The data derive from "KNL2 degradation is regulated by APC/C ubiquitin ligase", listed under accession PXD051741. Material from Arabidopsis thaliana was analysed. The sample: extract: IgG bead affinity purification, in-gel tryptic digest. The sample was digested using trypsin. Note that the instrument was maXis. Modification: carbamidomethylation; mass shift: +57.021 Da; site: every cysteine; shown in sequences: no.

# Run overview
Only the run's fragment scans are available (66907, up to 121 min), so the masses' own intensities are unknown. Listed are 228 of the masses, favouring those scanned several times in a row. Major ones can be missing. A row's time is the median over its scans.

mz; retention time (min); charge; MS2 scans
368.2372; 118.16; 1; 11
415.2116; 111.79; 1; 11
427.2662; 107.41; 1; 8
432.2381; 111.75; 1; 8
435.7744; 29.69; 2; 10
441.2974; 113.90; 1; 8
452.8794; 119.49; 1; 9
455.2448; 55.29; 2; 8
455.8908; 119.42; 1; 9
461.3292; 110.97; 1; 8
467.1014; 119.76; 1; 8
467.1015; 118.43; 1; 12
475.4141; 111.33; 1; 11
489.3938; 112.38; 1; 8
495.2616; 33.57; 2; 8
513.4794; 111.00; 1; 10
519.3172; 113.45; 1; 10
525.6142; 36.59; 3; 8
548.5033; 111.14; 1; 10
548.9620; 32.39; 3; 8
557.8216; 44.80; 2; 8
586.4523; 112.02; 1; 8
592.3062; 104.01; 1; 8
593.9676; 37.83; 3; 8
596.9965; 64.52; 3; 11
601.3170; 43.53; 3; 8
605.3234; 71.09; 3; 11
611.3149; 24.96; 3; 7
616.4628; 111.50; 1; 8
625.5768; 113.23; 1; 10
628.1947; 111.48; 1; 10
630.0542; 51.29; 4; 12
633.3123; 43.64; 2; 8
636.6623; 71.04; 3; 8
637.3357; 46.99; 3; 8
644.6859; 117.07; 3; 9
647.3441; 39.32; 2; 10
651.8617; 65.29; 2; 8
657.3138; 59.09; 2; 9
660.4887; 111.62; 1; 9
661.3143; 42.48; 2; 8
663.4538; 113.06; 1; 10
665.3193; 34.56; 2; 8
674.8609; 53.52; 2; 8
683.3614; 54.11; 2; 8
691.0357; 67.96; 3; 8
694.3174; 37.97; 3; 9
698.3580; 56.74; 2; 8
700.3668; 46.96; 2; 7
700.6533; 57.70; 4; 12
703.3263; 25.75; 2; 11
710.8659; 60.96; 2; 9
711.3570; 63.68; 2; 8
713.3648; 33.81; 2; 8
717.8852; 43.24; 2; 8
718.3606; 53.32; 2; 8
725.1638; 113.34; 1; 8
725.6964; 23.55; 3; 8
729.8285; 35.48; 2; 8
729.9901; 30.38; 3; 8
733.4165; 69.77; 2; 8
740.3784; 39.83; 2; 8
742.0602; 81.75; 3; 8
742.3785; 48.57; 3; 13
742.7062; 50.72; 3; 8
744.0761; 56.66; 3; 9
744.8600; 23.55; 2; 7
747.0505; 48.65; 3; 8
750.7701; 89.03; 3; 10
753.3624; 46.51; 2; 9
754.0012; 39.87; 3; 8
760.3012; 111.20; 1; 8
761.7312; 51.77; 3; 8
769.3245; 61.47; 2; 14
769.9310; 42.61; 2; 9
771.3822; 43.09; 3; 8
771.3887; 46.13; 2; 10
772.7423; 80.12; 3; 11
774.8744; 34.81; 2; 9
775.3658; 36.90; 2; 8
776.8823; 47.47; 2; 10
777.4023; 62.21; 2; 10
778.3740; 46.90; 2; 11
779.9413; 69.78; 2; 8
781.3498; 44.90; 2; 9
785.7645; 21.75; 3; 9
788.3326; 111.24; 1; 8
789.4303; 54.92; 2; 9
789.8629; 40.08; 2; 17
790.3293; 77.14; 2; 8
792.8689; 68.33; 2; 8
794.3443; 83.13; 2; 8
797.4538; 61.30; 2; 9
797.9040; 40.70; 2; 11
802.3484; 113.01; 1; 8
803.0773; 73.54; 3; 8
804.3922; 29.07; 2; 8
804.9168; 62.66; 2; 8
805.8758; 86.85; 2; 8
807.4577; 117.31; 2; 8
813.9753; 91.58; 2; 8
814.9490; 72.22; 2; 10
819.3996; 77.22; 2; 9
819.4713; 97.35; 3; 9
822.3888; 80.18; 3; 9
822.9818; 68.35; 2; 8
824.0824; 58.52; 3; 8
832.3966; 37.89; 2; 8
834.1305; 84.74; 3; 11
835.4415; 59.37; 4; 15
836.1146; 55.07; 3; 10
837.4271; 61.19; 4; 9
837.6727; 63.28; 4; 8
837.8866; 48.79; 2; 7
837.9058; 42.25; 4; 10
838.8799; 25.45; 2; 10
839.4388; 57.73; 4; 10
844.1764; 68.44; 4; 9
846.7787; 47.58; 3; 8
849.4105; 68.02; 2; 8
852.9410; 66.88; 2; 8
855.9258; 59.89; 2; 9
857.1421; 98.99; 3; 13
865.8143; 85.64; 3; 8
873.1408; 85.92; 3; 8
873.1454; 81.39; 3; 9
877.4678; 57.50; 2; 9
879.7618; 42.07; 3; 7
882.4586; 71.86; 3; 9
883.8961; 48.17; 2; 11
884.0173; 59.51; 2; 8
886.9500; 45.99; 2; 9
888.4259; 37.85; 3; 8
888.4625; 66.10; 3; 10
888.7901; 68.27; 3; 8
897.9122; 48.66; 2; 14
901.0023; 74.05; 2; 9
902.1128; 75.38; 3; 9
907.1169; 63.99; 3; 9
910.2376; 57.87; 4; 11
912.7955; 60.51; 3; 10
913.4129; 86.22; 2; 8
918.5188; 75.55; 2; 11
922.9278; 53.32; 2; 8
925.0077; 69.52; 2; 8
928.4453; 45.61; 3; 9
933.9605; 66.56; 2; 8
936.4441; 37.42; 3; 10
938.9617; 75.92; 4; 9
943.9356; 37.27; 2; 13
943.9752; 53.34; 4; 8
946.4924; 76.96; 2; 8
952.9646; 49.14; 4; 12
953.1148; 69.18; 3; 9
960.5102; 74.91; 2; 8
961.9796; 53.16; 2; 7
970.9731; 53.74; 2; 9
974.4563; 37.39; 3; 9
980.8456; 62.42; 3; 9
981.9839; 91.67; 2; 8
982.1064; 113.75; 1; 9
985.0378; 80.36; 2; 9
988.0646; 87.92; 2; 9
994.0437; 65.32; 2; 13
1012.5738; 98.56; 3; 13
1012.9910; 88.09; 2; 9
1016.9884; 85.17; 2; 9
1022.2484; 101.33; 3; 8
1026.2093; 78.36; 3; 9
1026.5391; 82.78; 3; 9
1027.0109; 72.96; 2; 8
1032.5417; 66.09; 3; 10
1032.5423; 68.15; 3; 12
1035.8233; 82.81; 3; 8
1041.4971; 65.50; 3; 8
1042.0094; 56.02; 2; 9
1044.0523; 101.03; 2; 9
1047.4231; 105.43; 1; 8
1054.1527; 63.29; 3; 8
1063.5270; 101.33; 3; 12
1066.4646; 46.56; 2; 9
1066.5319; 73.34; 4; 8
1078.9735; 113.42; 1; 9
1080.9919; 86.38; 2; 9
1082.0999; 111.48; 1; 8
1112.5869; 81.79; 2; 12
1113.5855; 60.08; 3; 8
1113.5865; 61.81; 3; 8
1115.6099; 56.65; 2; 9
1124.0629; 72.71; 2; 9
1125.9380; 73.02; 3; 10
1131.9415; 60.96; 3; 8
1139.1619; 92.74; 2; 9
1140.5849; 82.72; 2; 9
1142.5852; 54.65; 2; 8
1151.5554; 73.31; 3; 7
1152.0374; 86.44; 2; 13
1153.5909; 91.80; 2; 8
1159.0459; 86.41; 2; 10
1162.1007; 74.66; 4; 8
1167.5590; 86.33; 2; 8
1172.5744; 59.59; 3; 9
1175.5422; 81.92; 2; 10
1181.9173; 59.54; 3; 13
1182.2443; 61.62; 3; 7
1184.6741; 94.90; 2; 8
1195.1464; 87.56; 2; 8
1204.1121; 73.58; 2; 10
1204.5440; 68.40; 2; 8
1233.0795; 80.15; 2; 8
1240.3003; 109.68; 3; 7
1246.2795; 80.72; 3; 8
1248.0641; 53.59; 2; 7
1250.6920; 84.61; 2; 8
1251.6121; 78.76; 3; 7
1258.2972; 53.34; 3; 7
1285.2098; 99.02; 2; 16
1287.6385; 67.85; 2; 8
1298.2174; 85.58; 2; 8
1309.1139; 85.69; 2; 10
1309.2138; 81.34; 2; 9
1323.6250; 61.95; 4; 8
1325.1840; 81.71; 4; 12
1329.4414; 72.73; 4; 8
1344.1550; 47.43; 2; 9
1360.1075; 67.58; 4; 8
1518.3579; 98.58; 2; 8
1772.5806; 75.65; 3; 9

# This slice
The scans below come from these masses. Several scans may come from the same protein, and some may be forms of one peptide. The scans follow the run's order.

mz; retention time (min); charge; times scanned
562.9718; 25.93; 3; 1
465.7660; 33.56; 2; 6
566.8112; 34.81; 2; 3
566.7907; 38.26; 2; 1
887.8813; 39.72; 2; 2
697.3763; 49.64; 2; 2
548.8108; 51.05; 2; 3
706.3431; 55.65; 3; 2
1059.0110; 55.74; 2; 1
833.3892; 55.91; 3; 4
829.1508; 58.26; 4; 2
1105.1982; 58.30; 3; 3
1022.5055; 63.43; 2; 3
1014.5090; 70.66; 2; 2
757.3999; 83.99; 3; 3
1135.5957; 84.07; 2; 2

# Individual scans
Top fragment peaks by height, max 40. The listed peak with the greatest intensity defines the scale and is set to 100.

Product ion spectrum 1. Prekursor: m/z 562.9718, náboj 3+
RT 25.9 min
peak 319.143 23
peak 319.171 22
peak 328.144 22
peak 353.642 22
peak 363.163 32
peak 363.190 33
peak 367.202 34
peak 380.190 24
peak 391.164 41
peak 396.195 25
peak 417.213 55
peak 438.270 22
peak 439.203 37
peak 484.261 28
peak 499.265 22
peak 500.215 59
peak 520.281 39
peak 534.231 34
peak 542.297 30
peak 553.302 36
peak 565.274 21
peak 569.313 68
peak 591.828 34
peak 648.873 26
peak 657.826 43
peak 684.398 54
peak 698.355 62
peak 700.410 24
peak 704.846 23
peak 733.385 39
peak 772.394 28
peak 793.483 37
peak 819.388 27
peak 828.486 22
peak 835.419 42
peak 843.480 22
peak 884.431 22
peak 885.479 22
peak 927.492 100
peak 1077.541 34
Proposed sequence: N(+0.98)GFALVRPPGHHAGVR as its M+1 isotope, 0.40
Source protein: Histone deacetylase 15 (HDA15, Q8GXJ1), if the peptide is right
Peak identities:
367.20	y(7)++
391.16	b(4)
542.30	y(10)++
591.83	y(11)++
698.36	b(14)-NH3++
733.39	y(7)
927.49	y(9)

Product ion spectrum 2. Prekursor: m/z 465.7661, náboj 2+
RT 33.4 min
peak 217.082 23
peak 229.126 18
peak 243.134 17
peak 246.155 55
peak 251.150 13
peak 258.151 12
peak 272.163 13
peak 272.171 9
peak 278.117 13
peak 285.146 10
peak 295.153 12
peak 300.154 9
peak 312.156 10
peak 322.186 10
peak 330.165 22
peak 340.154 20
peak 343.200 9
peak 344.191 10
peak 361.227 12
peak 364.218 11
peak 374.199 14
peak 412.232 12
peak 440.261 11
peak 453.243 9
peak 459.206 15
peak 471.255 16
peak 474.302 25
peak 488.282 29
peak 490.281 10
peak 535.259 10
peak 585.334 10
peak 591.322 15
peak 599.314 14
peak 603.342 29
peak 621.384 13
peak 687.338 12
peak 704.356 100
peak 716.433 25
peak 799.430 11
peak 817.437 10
Proposed sequence: LLSELEAR, 0.80
Source protein: Histone deacetylase 15 (HDA15, Q8GXJ1), if the peptide is right
Peak identities:
229.13	y(2)-NH3
246.16	y(2)
312.16	internal LSE-H2O
330.17	internal LSE
459.21	internal SELE
471.26	y(4)-NH3
488.28	y(4)
599.31	y(5)-H2O
687.34	y(6)-NH3
704.36	y(6)
799.43	y(7)-H2O
817.44	y(7)

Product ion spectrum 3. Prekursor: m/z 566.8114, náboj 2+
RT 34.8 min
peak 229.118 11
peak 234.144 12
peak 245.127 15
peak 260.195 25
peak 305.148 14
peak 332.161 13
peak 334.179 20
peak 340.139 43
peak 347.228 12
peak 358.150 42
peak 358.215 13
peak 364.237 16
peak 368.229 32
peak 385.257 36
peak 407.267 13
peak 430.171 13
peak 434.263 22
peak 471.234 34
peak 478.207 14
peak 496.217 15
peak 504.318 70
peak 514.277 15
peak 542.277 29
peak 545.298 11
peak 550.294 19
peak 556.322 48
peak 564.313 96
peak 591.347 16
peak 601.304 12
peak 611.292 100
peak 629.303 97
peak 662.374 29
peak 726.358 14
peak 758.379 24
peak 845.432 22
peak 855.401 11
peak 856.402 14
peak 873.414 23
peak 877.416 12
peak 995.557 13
Proposed sequence: HGYLASPFLK, 0.99
Source protein: a variant or close relative of Histone deacetylase 15 (HDA15, Q8GXJ1)
Peak identities:
245.13	internal PF
260.20	y(2)
332.16	internal SPF
334.18	internal GYL
340.14	b(3)-H2O
358.15	b(3)
358.22	internal PFL
407.27	y(3)
471.23	b(4)
504.32	y(4)
514.28	a(5)
542.28	b(5)
591.35	y(5)
601.30	a(6)
611.29	b(6)-H2O
629.30	b(6)
662.37	y(6)
726.36	b(7)
845.43	a(8)
855.40	b(8)-H2O
873.41	b(8)
995.56	y(9)

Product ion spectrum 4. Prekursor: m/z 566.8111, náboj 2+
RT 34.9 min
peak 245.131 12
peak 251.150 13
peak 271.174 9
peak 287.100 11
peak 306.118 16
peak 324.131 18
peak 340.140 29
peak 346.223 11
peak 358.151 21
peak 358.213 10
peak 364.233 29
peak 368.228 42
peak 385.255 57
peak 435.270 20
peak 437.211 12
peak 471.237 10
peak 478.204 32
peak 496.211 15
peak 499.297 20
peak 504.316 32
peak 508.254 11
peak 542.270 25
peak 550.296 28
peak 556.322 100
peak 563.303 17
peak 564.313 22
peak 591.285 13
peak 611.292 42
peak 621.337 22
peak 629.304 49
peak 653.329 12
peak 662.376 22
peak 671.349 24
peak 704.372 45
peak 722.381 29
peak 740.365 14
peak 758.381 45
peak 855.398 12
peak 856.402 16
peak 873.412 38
Same precursor as scan 3 and at about the same time. Shared peaks include that scan's b(3), b(4), b(5), b(6), b(8), y(4) and y(6).
Proposed sequence: HGYLASPFLK, 0.99
Source protein: a variant or close relative of Histone deacetylase 15 (HDA15, Q8GXJ1)
Peak identities:
340.14	b(3)-H2O
358.15	b(3)
358.21	internal PFL
437.21	b(8)++
471.24	b(4)
504.32	y(4)
542.27	b(5)
611.29	b(6)-H2O
629.30	b(6)
662.38	y(6)
855.40	b(8)-H2O
873.41	b(8)

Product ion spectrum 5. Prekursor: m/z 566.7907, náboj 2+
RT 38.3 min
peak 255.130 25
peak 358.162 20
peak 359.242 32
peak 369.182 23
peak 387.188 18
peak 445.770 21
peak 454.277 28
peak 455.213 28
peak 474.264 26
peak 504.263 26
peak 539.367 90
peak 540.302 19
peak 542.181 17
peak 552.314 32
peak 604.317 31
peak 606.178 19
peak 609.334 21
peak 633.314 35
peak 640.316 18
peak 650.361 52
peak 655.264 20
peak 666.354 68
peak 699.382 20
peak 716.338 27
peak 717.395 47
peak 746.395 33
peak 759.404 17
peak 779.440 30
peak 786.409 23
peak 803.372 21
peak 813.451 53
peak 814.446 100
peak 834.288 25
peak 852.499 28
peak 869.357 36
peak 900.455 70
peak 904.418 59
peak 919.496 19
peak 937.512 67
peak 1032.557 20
Proposed sequence: DTGLIEVEEK, 0.90
Source protein: Histone deacetylase 15 (HDA15, Q8GXJ1)
Peak identities:
369.18	b(4)-H2O
387.19	b(4)
504.26	y(4)
633.31	y(5)
746.40	y(6)

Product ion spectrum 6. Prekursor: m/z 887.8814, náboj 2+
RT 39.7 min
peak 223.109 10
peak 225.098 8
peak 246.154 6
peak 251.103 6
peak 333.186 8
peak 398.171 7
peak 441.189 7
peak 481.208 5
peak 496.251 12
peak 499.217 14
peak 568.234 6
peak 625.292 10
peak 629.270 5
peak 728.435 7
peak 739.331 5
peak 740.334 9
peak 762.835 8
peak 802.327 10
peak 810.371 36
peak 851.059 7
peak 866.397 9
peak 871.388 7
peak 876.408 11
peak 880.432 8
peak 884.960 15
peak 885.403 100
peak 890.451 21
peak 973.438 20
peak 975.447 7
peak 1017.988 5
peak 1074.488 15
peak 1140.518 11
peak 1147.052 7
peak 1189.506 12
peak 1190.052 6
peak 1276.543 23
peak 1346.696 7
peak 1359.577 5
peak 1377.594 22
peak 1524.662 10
Proposed sequence: SYFTSDTYANEYSAR, 0.99
Source protein: Histone deacetylase 15 (HDA15, Q8GXJ1)
Peak identities:
223.11	a(2)
246.15	y(2)
251.10	b(2)
333.19	y(3)
398.17	b(3)
481.21	b(4)-H2O
496.25	y(4)
499.22	b(4)
568.23	b(5)-H2O
625.29	y(5)
739.33	y(6)
762.84	y(13)++
802.33	b(7)
810.37	y(7)
973.44	y(8)
1074.49	y(9)
1189.51	y(10)
1276.54	y(11)
1359.58	y(12)-H2O
1377.59	y(12)
1524.66	y(13)

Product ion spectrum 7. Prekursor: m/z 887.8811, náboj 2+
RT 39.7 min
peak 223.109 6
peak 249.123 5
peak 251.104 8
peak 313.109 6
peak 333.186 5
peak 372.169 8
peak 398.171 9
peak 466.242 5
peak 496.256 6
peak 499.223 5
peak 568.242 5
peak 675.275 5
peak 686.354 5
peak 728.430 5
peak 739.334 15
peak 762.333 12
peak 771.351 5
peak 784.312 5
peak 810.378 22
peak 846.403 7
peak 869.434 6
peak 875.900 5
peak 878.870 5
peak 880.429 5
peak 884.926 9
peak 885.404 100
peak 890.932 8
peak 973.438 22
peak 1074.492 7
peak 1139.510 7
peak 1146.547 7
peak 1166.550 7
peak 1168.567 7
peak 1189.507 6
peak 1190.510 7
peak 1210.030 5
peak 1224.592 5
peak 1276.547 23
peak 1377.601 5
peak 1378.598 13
The same precursor as scan 6 and at about the same time. Shared peaks include that scan's y(4), y(6), y(7), y(8), y(9), y(10), y(11) and y(12).
Proposed sequence: SYFTSDTYANEYSAR, 0.99
Source protein: Histone deacetylase 15 (HDA15, Q8GXJ1)
Peak identities:
223.11	a(2)
251.10	b(2)
333.19	y(3)
398.17	b(3)
496.26	y(4)
499.22	b(4)
568.24	b(5)-H2O
739.33	y(6)
784.31	b(7)-H2O
810.38	y(7)
878.87	precursor-H2O++
973.44	y(8)
1074.49	y(9)
1189.51	y(10)
1190.51	y(10) isotope
1276.55	y(11)
1377.60	y(12)

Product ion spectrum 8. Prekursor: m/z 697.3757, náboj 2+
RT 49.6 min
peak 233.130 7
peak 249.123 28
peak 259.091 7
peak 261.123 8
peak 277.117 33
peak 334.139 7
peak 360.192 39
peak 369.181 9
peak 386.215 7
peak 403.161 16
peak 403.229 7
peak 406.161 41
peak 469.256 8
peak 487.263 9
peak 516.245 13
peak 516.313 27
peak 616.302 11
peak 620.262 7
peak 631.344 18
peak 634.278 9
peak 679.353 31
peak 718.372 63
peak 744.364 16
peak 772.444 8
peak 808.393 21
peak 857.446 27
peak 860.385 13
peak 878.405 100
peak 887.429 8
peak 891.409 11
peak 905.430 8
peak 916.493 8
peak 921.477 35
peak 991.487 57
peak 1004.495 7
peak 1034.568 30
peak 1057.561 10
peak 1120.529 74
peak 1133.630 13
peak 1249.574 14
Proposed sequence: M(+15.99)LVILEGGYNLR, 0.90
Source protein: Histone deacetylase 15 (HDA15, Q8GXJ1)
Peak identities:
233.13	a(2)
261.12	b(2)
360.19	b(3)
679.35	y(6)
808.39	y(7)
921.48	y(8)
1034.57	y(9)
1133.63	y(10)

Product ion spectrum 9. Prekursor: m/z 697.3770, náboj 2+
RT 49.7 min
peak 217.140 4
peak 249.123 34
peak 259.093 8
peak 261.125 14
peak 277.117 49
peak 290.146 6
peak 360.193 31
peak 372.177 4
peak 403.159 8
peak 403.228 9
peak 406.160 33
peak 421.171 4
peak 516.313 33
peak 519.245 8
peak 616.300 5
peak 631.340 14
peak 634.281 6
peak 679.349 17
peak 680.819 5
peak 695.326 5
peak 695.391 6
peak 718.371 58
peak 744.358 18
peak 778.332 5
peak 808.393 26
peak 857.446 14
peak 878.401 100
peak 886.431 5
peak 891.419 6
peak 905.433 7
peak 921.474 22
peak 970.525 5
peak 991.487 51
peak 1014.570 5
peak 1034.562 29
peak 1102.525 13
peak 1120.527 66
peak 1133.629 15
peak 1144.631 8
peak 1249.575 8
Same precursor as scan 8 and at about the same time. The peaks in common include that scan's b(2), b(3), y(6), y(7), y(8), y(9) and y(10).
Proposed sequence: M(+15.99)LVILEGGYNLR, 0.90
Source protein: Histone deacetylase 15 (HDA15, Q8GXJ1)
Peak identities:
261.13	b(2)
360.19	b(3)
679.35	y(6)
808.39	y(7)
921.47	y(8)
1034.56	y(9)
1133.63	y(10)

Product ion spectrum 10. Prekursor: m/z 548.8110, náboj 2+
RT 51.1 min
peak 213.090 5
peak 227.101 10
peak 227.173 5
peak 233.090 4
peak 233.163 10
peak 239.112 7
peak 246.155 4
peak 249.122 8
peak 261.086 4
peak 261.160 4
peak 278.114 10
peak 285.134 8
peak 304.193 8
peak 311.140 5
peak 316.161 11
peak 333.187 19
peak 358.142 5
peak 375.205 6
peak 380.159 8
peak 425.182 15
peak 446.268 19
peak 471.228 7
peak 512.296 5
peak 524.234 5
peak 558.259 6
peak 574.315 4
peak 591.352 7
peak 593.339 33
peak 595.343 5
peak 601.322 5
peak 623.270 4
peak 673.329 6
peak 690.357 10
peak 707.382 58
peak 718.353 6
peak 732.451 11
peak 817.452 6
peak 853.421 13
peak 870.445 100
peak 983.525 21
Proposed sequence: LLYNFLSAR, 0.99
Source protein: Histone deacetylase 15 (HDA15, Q8GXJ1)
Peak identities:
227.17	b(2)
233.16	internal FL-CO
246.16	y(2)
261.16	internal FL
278.11	internal YN
316.16	y(3)-NH3
333.19	y(3)
425.18	internal YNF
446.27	y(4)
593.34	y(5)
690.36	y(6)-NH3
707.38	y(6)
853.42	y(7)-NH3
870.45	y(7)
983.53	y(8)

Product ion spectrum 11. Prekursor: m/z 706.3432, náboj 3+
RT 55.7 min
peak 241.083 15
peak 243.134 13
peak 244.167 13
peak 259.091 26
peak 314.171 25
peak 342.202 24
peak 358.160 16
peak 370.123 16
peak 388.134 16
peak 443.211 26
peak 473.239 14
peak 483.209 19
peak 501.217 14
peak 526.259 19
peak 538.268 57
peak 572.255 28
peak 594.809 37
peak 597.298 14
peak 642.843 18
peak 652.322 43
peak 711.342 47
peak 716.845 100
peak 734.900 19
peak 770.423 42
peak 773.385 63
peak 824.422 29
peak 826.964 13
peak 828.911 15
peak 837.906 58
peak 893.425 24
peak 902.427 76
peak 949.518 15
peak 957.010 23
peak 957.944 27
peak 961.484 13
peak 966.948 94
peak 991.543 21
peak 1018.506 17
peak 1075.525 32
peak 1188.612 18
Proposed sequence: ALEEEIEDIGGHLNAYTSR, 0.99
Source protein: Probable mitochondrial-processing peptidase subunit beta, mitochondrial (MPPbeta, Q42290)
Peak identities:
241.08	internal EE-H2O
243.13	internal LE
259.09	internal EE
314.17	b(3)
358.16	internal IED
370.12	internal EEE-H2O
388.13	internal EEE
443.21	b(4)
501.22	internal LEEE
526.26	y(4)
538.27	y(10)++
572.26	b(5)
594.81	y(11)++
597.30	y(5)
652.32	y(12)++
711.34	y(6)
716.85	y(13)++
773.39	y(14)++
824.42	y(7)
837.91	y(15)++
893.43	y(16)-H2O++
902.43	y(16)++
957.94	y(17)-H2O++
961.48	y(8)
966.95	y(17)++
1018.51	y(9)
1075.53	y(10)
1188.61	y(11)

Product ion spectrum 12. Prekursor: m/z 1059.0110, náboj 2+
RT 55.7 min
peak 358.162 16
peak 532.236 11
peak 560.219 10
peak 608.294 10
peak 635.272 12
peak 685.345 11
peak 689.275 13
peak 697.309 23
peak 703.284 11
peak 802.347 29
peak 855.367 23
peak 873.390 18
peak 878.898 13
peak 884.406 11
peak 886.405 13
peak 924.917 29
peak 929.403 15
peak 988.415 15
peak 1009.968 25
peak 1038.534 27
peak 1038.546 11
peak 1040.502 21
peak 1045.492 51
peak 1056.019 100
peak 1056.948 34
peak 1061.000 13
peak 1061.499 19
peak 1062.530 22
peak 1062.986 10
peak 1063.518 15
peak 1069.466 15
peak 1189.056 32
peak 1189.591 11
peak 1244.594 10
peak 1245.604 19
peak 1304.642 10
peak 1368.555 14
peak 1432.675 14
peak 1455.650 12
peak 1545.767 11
Proposed sequence: ALEEEIEDIGGHLNAYTSR, 0.60
Source protein: Probable mitochondrial-processing peptidase subunit beta, mitochondrial (MPPbeta, Q42290), if the peptide is right
Peak identities:
685.35	b(6)
929.40	b(8)
1432.68	y(13)
1545.77	y(14)
Likely also present: EVEDSELADVAAVSAGNNHEVGSM(+15.99)IAEAMSK/3 at m/z 1059.48, with b(3) 358.16, b(5) 560.22, b(7) 802.35, b(9) 988.42

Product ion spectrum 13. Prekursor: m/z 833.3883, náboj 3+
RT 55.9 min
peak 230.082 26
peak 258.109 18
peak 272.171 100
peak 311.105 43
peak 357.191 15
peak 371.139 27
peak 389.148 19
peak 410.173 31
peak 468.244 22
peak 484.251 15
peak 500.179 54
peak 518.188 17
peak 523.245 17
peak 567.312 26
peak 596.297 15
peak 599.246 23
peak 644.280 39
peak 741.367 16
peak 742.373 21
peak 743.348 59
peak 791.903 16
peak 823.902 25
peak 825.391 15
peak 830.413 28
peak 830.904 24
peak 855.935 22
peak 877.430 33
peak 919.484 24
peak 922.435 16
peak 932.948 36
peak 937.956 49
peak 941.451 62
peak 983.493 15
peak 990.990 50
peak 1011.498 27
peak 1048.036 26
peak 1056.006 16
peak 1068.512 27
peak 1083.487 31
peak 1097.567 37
Proposed sequence: EMQEVEGQTDEVVLDHLHATAF, 0.60
Source protein: Probable mitochondrial-processing peptidase subunit beta, mitochondrial (MPPbeta, Q42290), if the peptide is right
Peak identities:
371.14	b(3)-H2O
389.15	b(3)
500.18	b(4)-H2O
518.19	b(4)
599.25	b(5)-H2O
932.95	y(17)-NH3++
941.45	y(17)++
990.99	y(18)++

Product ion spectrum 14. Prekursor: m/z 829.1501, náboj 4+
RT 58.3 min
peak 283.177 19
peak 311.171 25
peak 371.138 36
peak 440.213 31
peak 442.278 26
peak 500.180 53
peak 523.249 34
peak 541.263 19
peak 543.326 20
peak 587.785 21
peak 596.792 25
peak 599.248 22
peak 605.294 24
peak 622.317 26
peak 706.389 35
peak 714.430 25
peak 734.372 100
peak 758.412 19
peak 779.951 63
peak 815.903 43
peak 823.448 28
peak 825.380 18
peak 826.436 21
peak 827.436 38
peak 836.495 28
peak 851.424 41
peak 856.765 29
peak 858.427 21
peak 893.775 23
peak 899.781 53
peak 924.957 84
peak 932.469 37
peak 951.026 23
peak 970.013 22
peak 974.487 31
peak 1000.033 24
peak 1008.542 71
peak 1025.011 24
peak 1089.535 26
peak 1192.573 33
Proposed sequence: EMQEVEGQTDEVVLDHLHATAFQYTPLGR, 0.60
Source protein: Probable mitochondrial-processing peptidase subunit beta, mitochondrial (MPPbeta, Q42290), if the peptide is right
Peak identities:
371.14	b(3)-H2O
442.28	y(4)
500.18	b(4)-H2O
543.33	y(5)
599.25	b(5)-H2O
706.39	y(6)
856.77	y(23)+++
899.78	y(24)+++
970.01	y(17)++

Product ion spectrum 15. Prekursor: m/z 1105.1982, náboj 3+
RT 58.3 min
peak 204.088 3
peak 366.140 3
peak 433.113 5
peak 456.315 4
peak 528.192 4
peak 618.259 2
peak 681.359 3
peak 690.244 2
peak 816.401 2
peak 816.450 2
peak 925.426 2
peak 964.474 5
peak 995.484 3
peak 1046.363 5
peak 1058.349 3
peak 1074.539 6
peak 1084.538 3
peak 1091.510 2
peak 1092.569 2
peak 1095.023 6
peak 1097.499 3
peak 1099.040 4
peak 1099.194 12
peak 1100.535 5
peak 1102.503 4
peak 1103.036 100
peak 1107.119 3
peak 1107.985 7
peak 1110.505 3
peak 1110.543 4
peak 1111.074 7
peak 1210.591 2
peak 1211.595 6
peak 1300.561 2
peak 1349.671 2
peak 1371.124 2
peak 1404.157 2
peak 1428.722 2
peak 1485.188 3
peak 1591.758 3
Proposed sequence: EMQEVEGQTDEVVLDHLHATAFQYTPLGR, 0.60
Source protein: Probable mitochondrial-processing peptidase subunit beta, mitochondrial (MPPbeta, Q42290), if the peptide is right
Peak identities:
681.36	y(12)++
816.45	y(7)-H2O
964.47	y(8)-NH3
1099.19	precursor-H2O+++
1485.19	b(26)++

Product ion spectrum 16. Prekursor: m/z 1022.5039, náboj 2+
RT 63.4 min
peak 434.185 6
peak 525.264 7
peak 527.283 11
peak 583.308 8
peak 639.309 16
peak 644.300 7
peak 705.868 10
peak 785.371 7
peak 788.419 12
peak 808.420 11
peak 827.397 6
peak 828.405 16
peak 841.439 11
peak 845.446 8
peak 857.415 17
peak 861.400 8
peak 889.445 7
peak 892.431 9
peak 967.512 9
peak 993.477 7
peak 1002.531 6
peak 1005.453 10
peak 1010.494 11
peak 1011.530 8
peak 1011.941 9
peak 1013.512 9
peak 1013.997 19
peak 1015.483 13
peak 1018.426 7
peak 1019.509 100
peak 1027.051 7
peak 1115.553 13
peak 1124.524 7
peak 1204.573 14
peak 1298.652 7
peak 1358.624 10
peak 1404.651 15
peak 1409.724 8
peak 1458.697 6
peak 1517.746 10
Proposed sequence: VAINEIAESIM(+15.99)AFNTNYK, 0.90
Source protein: Probable mitochondrial-processing peptidase subunit beta, mitochondrial (MPPbeta, Q42290)
Peak identities:
525.26	y(4)
527.28	b(5)
639.31	y(5)
857.42	y(7)
1013.51	precursor-H2O++
1014.00	precursor-NH3++
1204.57	y(10)
1404.65	y(12)
1517.75	y(13)

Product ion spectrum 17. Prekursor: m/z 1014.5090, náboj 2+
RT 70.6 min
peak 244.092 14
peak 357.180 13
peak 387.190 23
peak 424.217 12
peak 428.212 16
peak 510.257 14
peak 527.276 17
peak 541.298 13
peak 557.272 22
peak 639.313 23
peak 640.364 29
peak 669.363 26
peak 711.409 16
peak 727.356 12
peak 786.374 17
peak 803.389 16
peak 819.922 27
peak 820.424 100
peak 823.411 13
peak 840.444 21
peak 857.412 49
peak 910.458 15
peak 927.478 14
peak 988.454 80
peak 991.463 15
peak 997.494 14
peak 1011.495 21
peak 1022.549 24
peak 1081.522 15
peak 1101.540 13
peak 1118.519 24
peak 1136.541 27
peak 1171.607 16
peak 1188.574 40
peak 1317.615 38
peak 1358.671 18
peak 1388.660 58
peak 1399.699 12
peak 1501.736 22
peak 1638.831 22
Against scan 16, the neutral mass is about 15.99 Da lighter. The peaks in common include that scan's b(5), y(5) and y(7). Moved by the same mass: scan 16's y(10) to 1188.57, y(12) to 1388.66, y(13) to 1501.74.
Proposed sequence: VAINEIAESIMAFNTNYK, 0.99
Source protein: Probable mitochondrial-processing peptidase subunit beta, mitochondrial (MPPbeta, Q42290)
Peak identities:
244.09	internal NE
424.22	y(3)
428.21	internal AINE
510.26	b(5)-NH3
527.28	b(5)
639.31	y(5)
640.36	b(6)
711.41	b(7)
786.37	y(6)
823.41	b(8)-NH3
840.44	b(8)
857.41	y(7)
910.46	b(9)-NH3
927.48	b(9)
988.45	y(8)
1022.55	b(10)-H2O
1101.54	y(9)
1171.61	b(11)
1188.57	y(10)
1317.62	y(11)
1388.66	y(12)
1501.74	y(13)

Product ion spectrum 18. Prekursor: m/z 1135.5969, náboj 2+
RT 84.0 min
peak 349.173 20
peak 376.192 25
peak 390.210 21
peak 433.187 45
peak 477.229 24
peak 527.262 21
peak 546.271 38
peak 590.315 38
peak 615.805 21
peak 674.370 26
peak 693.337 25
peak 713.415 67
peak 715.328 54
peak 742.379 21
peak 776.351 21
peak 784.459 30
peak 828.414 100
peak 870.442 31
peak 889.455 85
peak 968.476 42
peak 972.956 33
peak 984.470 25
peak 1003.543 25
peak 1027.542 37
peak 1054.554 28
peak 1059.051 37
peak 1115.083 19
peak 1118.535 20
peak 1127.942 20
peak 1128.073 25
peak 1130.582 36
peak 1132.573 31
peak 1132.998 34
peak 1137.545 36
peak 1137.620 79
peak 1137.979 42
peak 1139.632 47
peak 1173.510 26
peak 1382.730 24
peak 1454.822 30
Proposed sequence: unknown

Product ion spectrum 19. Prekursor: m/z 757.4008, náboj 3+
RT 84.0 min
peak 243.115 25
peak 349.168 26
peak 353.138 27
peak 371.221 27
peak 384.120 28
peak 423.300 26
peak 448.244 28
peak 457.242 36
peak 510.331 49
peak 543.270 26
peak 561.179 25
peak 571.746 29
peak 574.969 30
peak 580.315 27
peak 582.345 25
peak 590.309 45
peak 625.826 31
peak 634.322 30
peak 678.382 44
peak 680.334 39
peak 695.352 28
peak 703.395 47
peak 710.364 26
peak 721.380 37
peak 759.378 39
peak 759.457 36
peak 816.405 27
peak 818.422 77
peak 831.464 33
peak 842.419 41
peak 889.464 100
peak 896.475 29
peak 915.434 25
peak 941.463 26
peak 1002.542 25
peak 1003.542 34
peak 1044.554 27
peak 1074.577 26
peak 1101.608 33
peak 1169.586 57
Proposed sequence: VLDSNVNQALDVLADILQN(+0.98)SK, 0.85
Source protein: Probable mitochondrial-processing peptidase subunit beta, mitochondrial (MPPbeta, Q42290)
Peak identities:
349.17	y(3)
590.31	y(5)
703.40	y(6)
818.42	y(7)
889.46	y(8)
941.46	b(9)
1002.54	y(9)
1101.61	y(10)

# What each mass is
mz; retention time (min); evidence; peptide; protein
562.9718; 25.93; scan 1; N(+0.98)GFALVRPPGHHAGVR as its M+1 isotope (only a guess); HDA15, if the peptide is right
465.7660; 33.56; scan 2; LLSELEAR (uncertain); HDA15, if the peptide is right
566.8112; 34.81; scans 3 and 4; HGYLASPFLK; a variant or close relative of HDA15
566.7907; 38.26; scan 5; DTGLIEVEEK; HDA15
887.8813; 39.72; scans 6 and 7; SYFTSDTYANEYSAR; HDA15
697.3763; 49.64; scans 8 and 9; M(+15.99)LVILEGGYNLR; HDA15
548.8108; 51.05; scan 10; LLYNFLSAR; HDA15
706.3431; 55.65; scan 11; ALEEEIEDIGGHLNAYTSR; MPPbeta
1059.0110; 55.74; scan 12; ALEEEIEDIGGHLNAYTSR (uncertain); MPPbeta, if the peptide is right
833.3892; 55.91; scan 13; EMQEVEGQTDEVVLDHLHATAF (uncertain); MPPbeta, if the peptide is right
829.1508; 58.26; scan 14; EMQEVEGQTDEVVLDHLHATAFQYTPLGR (uncertain); MPPbeta, if the peptide is right
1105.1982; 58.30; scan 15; EMQEVEGQTDEVVLDHLHATAFQYTPLGR (uncertain); MPPbeta, if the peptide is right
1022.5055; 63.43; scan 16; VAINEIAESIM(+15.99)AFNTNYK; MPPbeta
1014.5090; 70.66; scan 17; VAINEIAESIMAFNTNYK; MPPbeta
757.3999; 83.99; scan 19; VLDSNVNQALDVLADILQN(+0.98)SK; MPPbeta
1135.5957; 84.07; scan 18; no label; -

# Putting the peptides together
- Scans 3, 4, 5, 6, 7, 8, 9 and 10: 5 peptides of Histone deacetylase 15 (HDA15, Q8GXJ1) or of its close relatives. Scans 1 and 2 may belong here too.
- Scans 11, 16, 17 and 19: 3 peptides of Probable mitochondrial-processing peptidase subunit beta, mitochondrial (MPPbeta, Q42290). These scans cover residues 158-176, 185-205 and 383-400 of its 531 residues. Scans 12, 13, 14 and 15 may belong here too.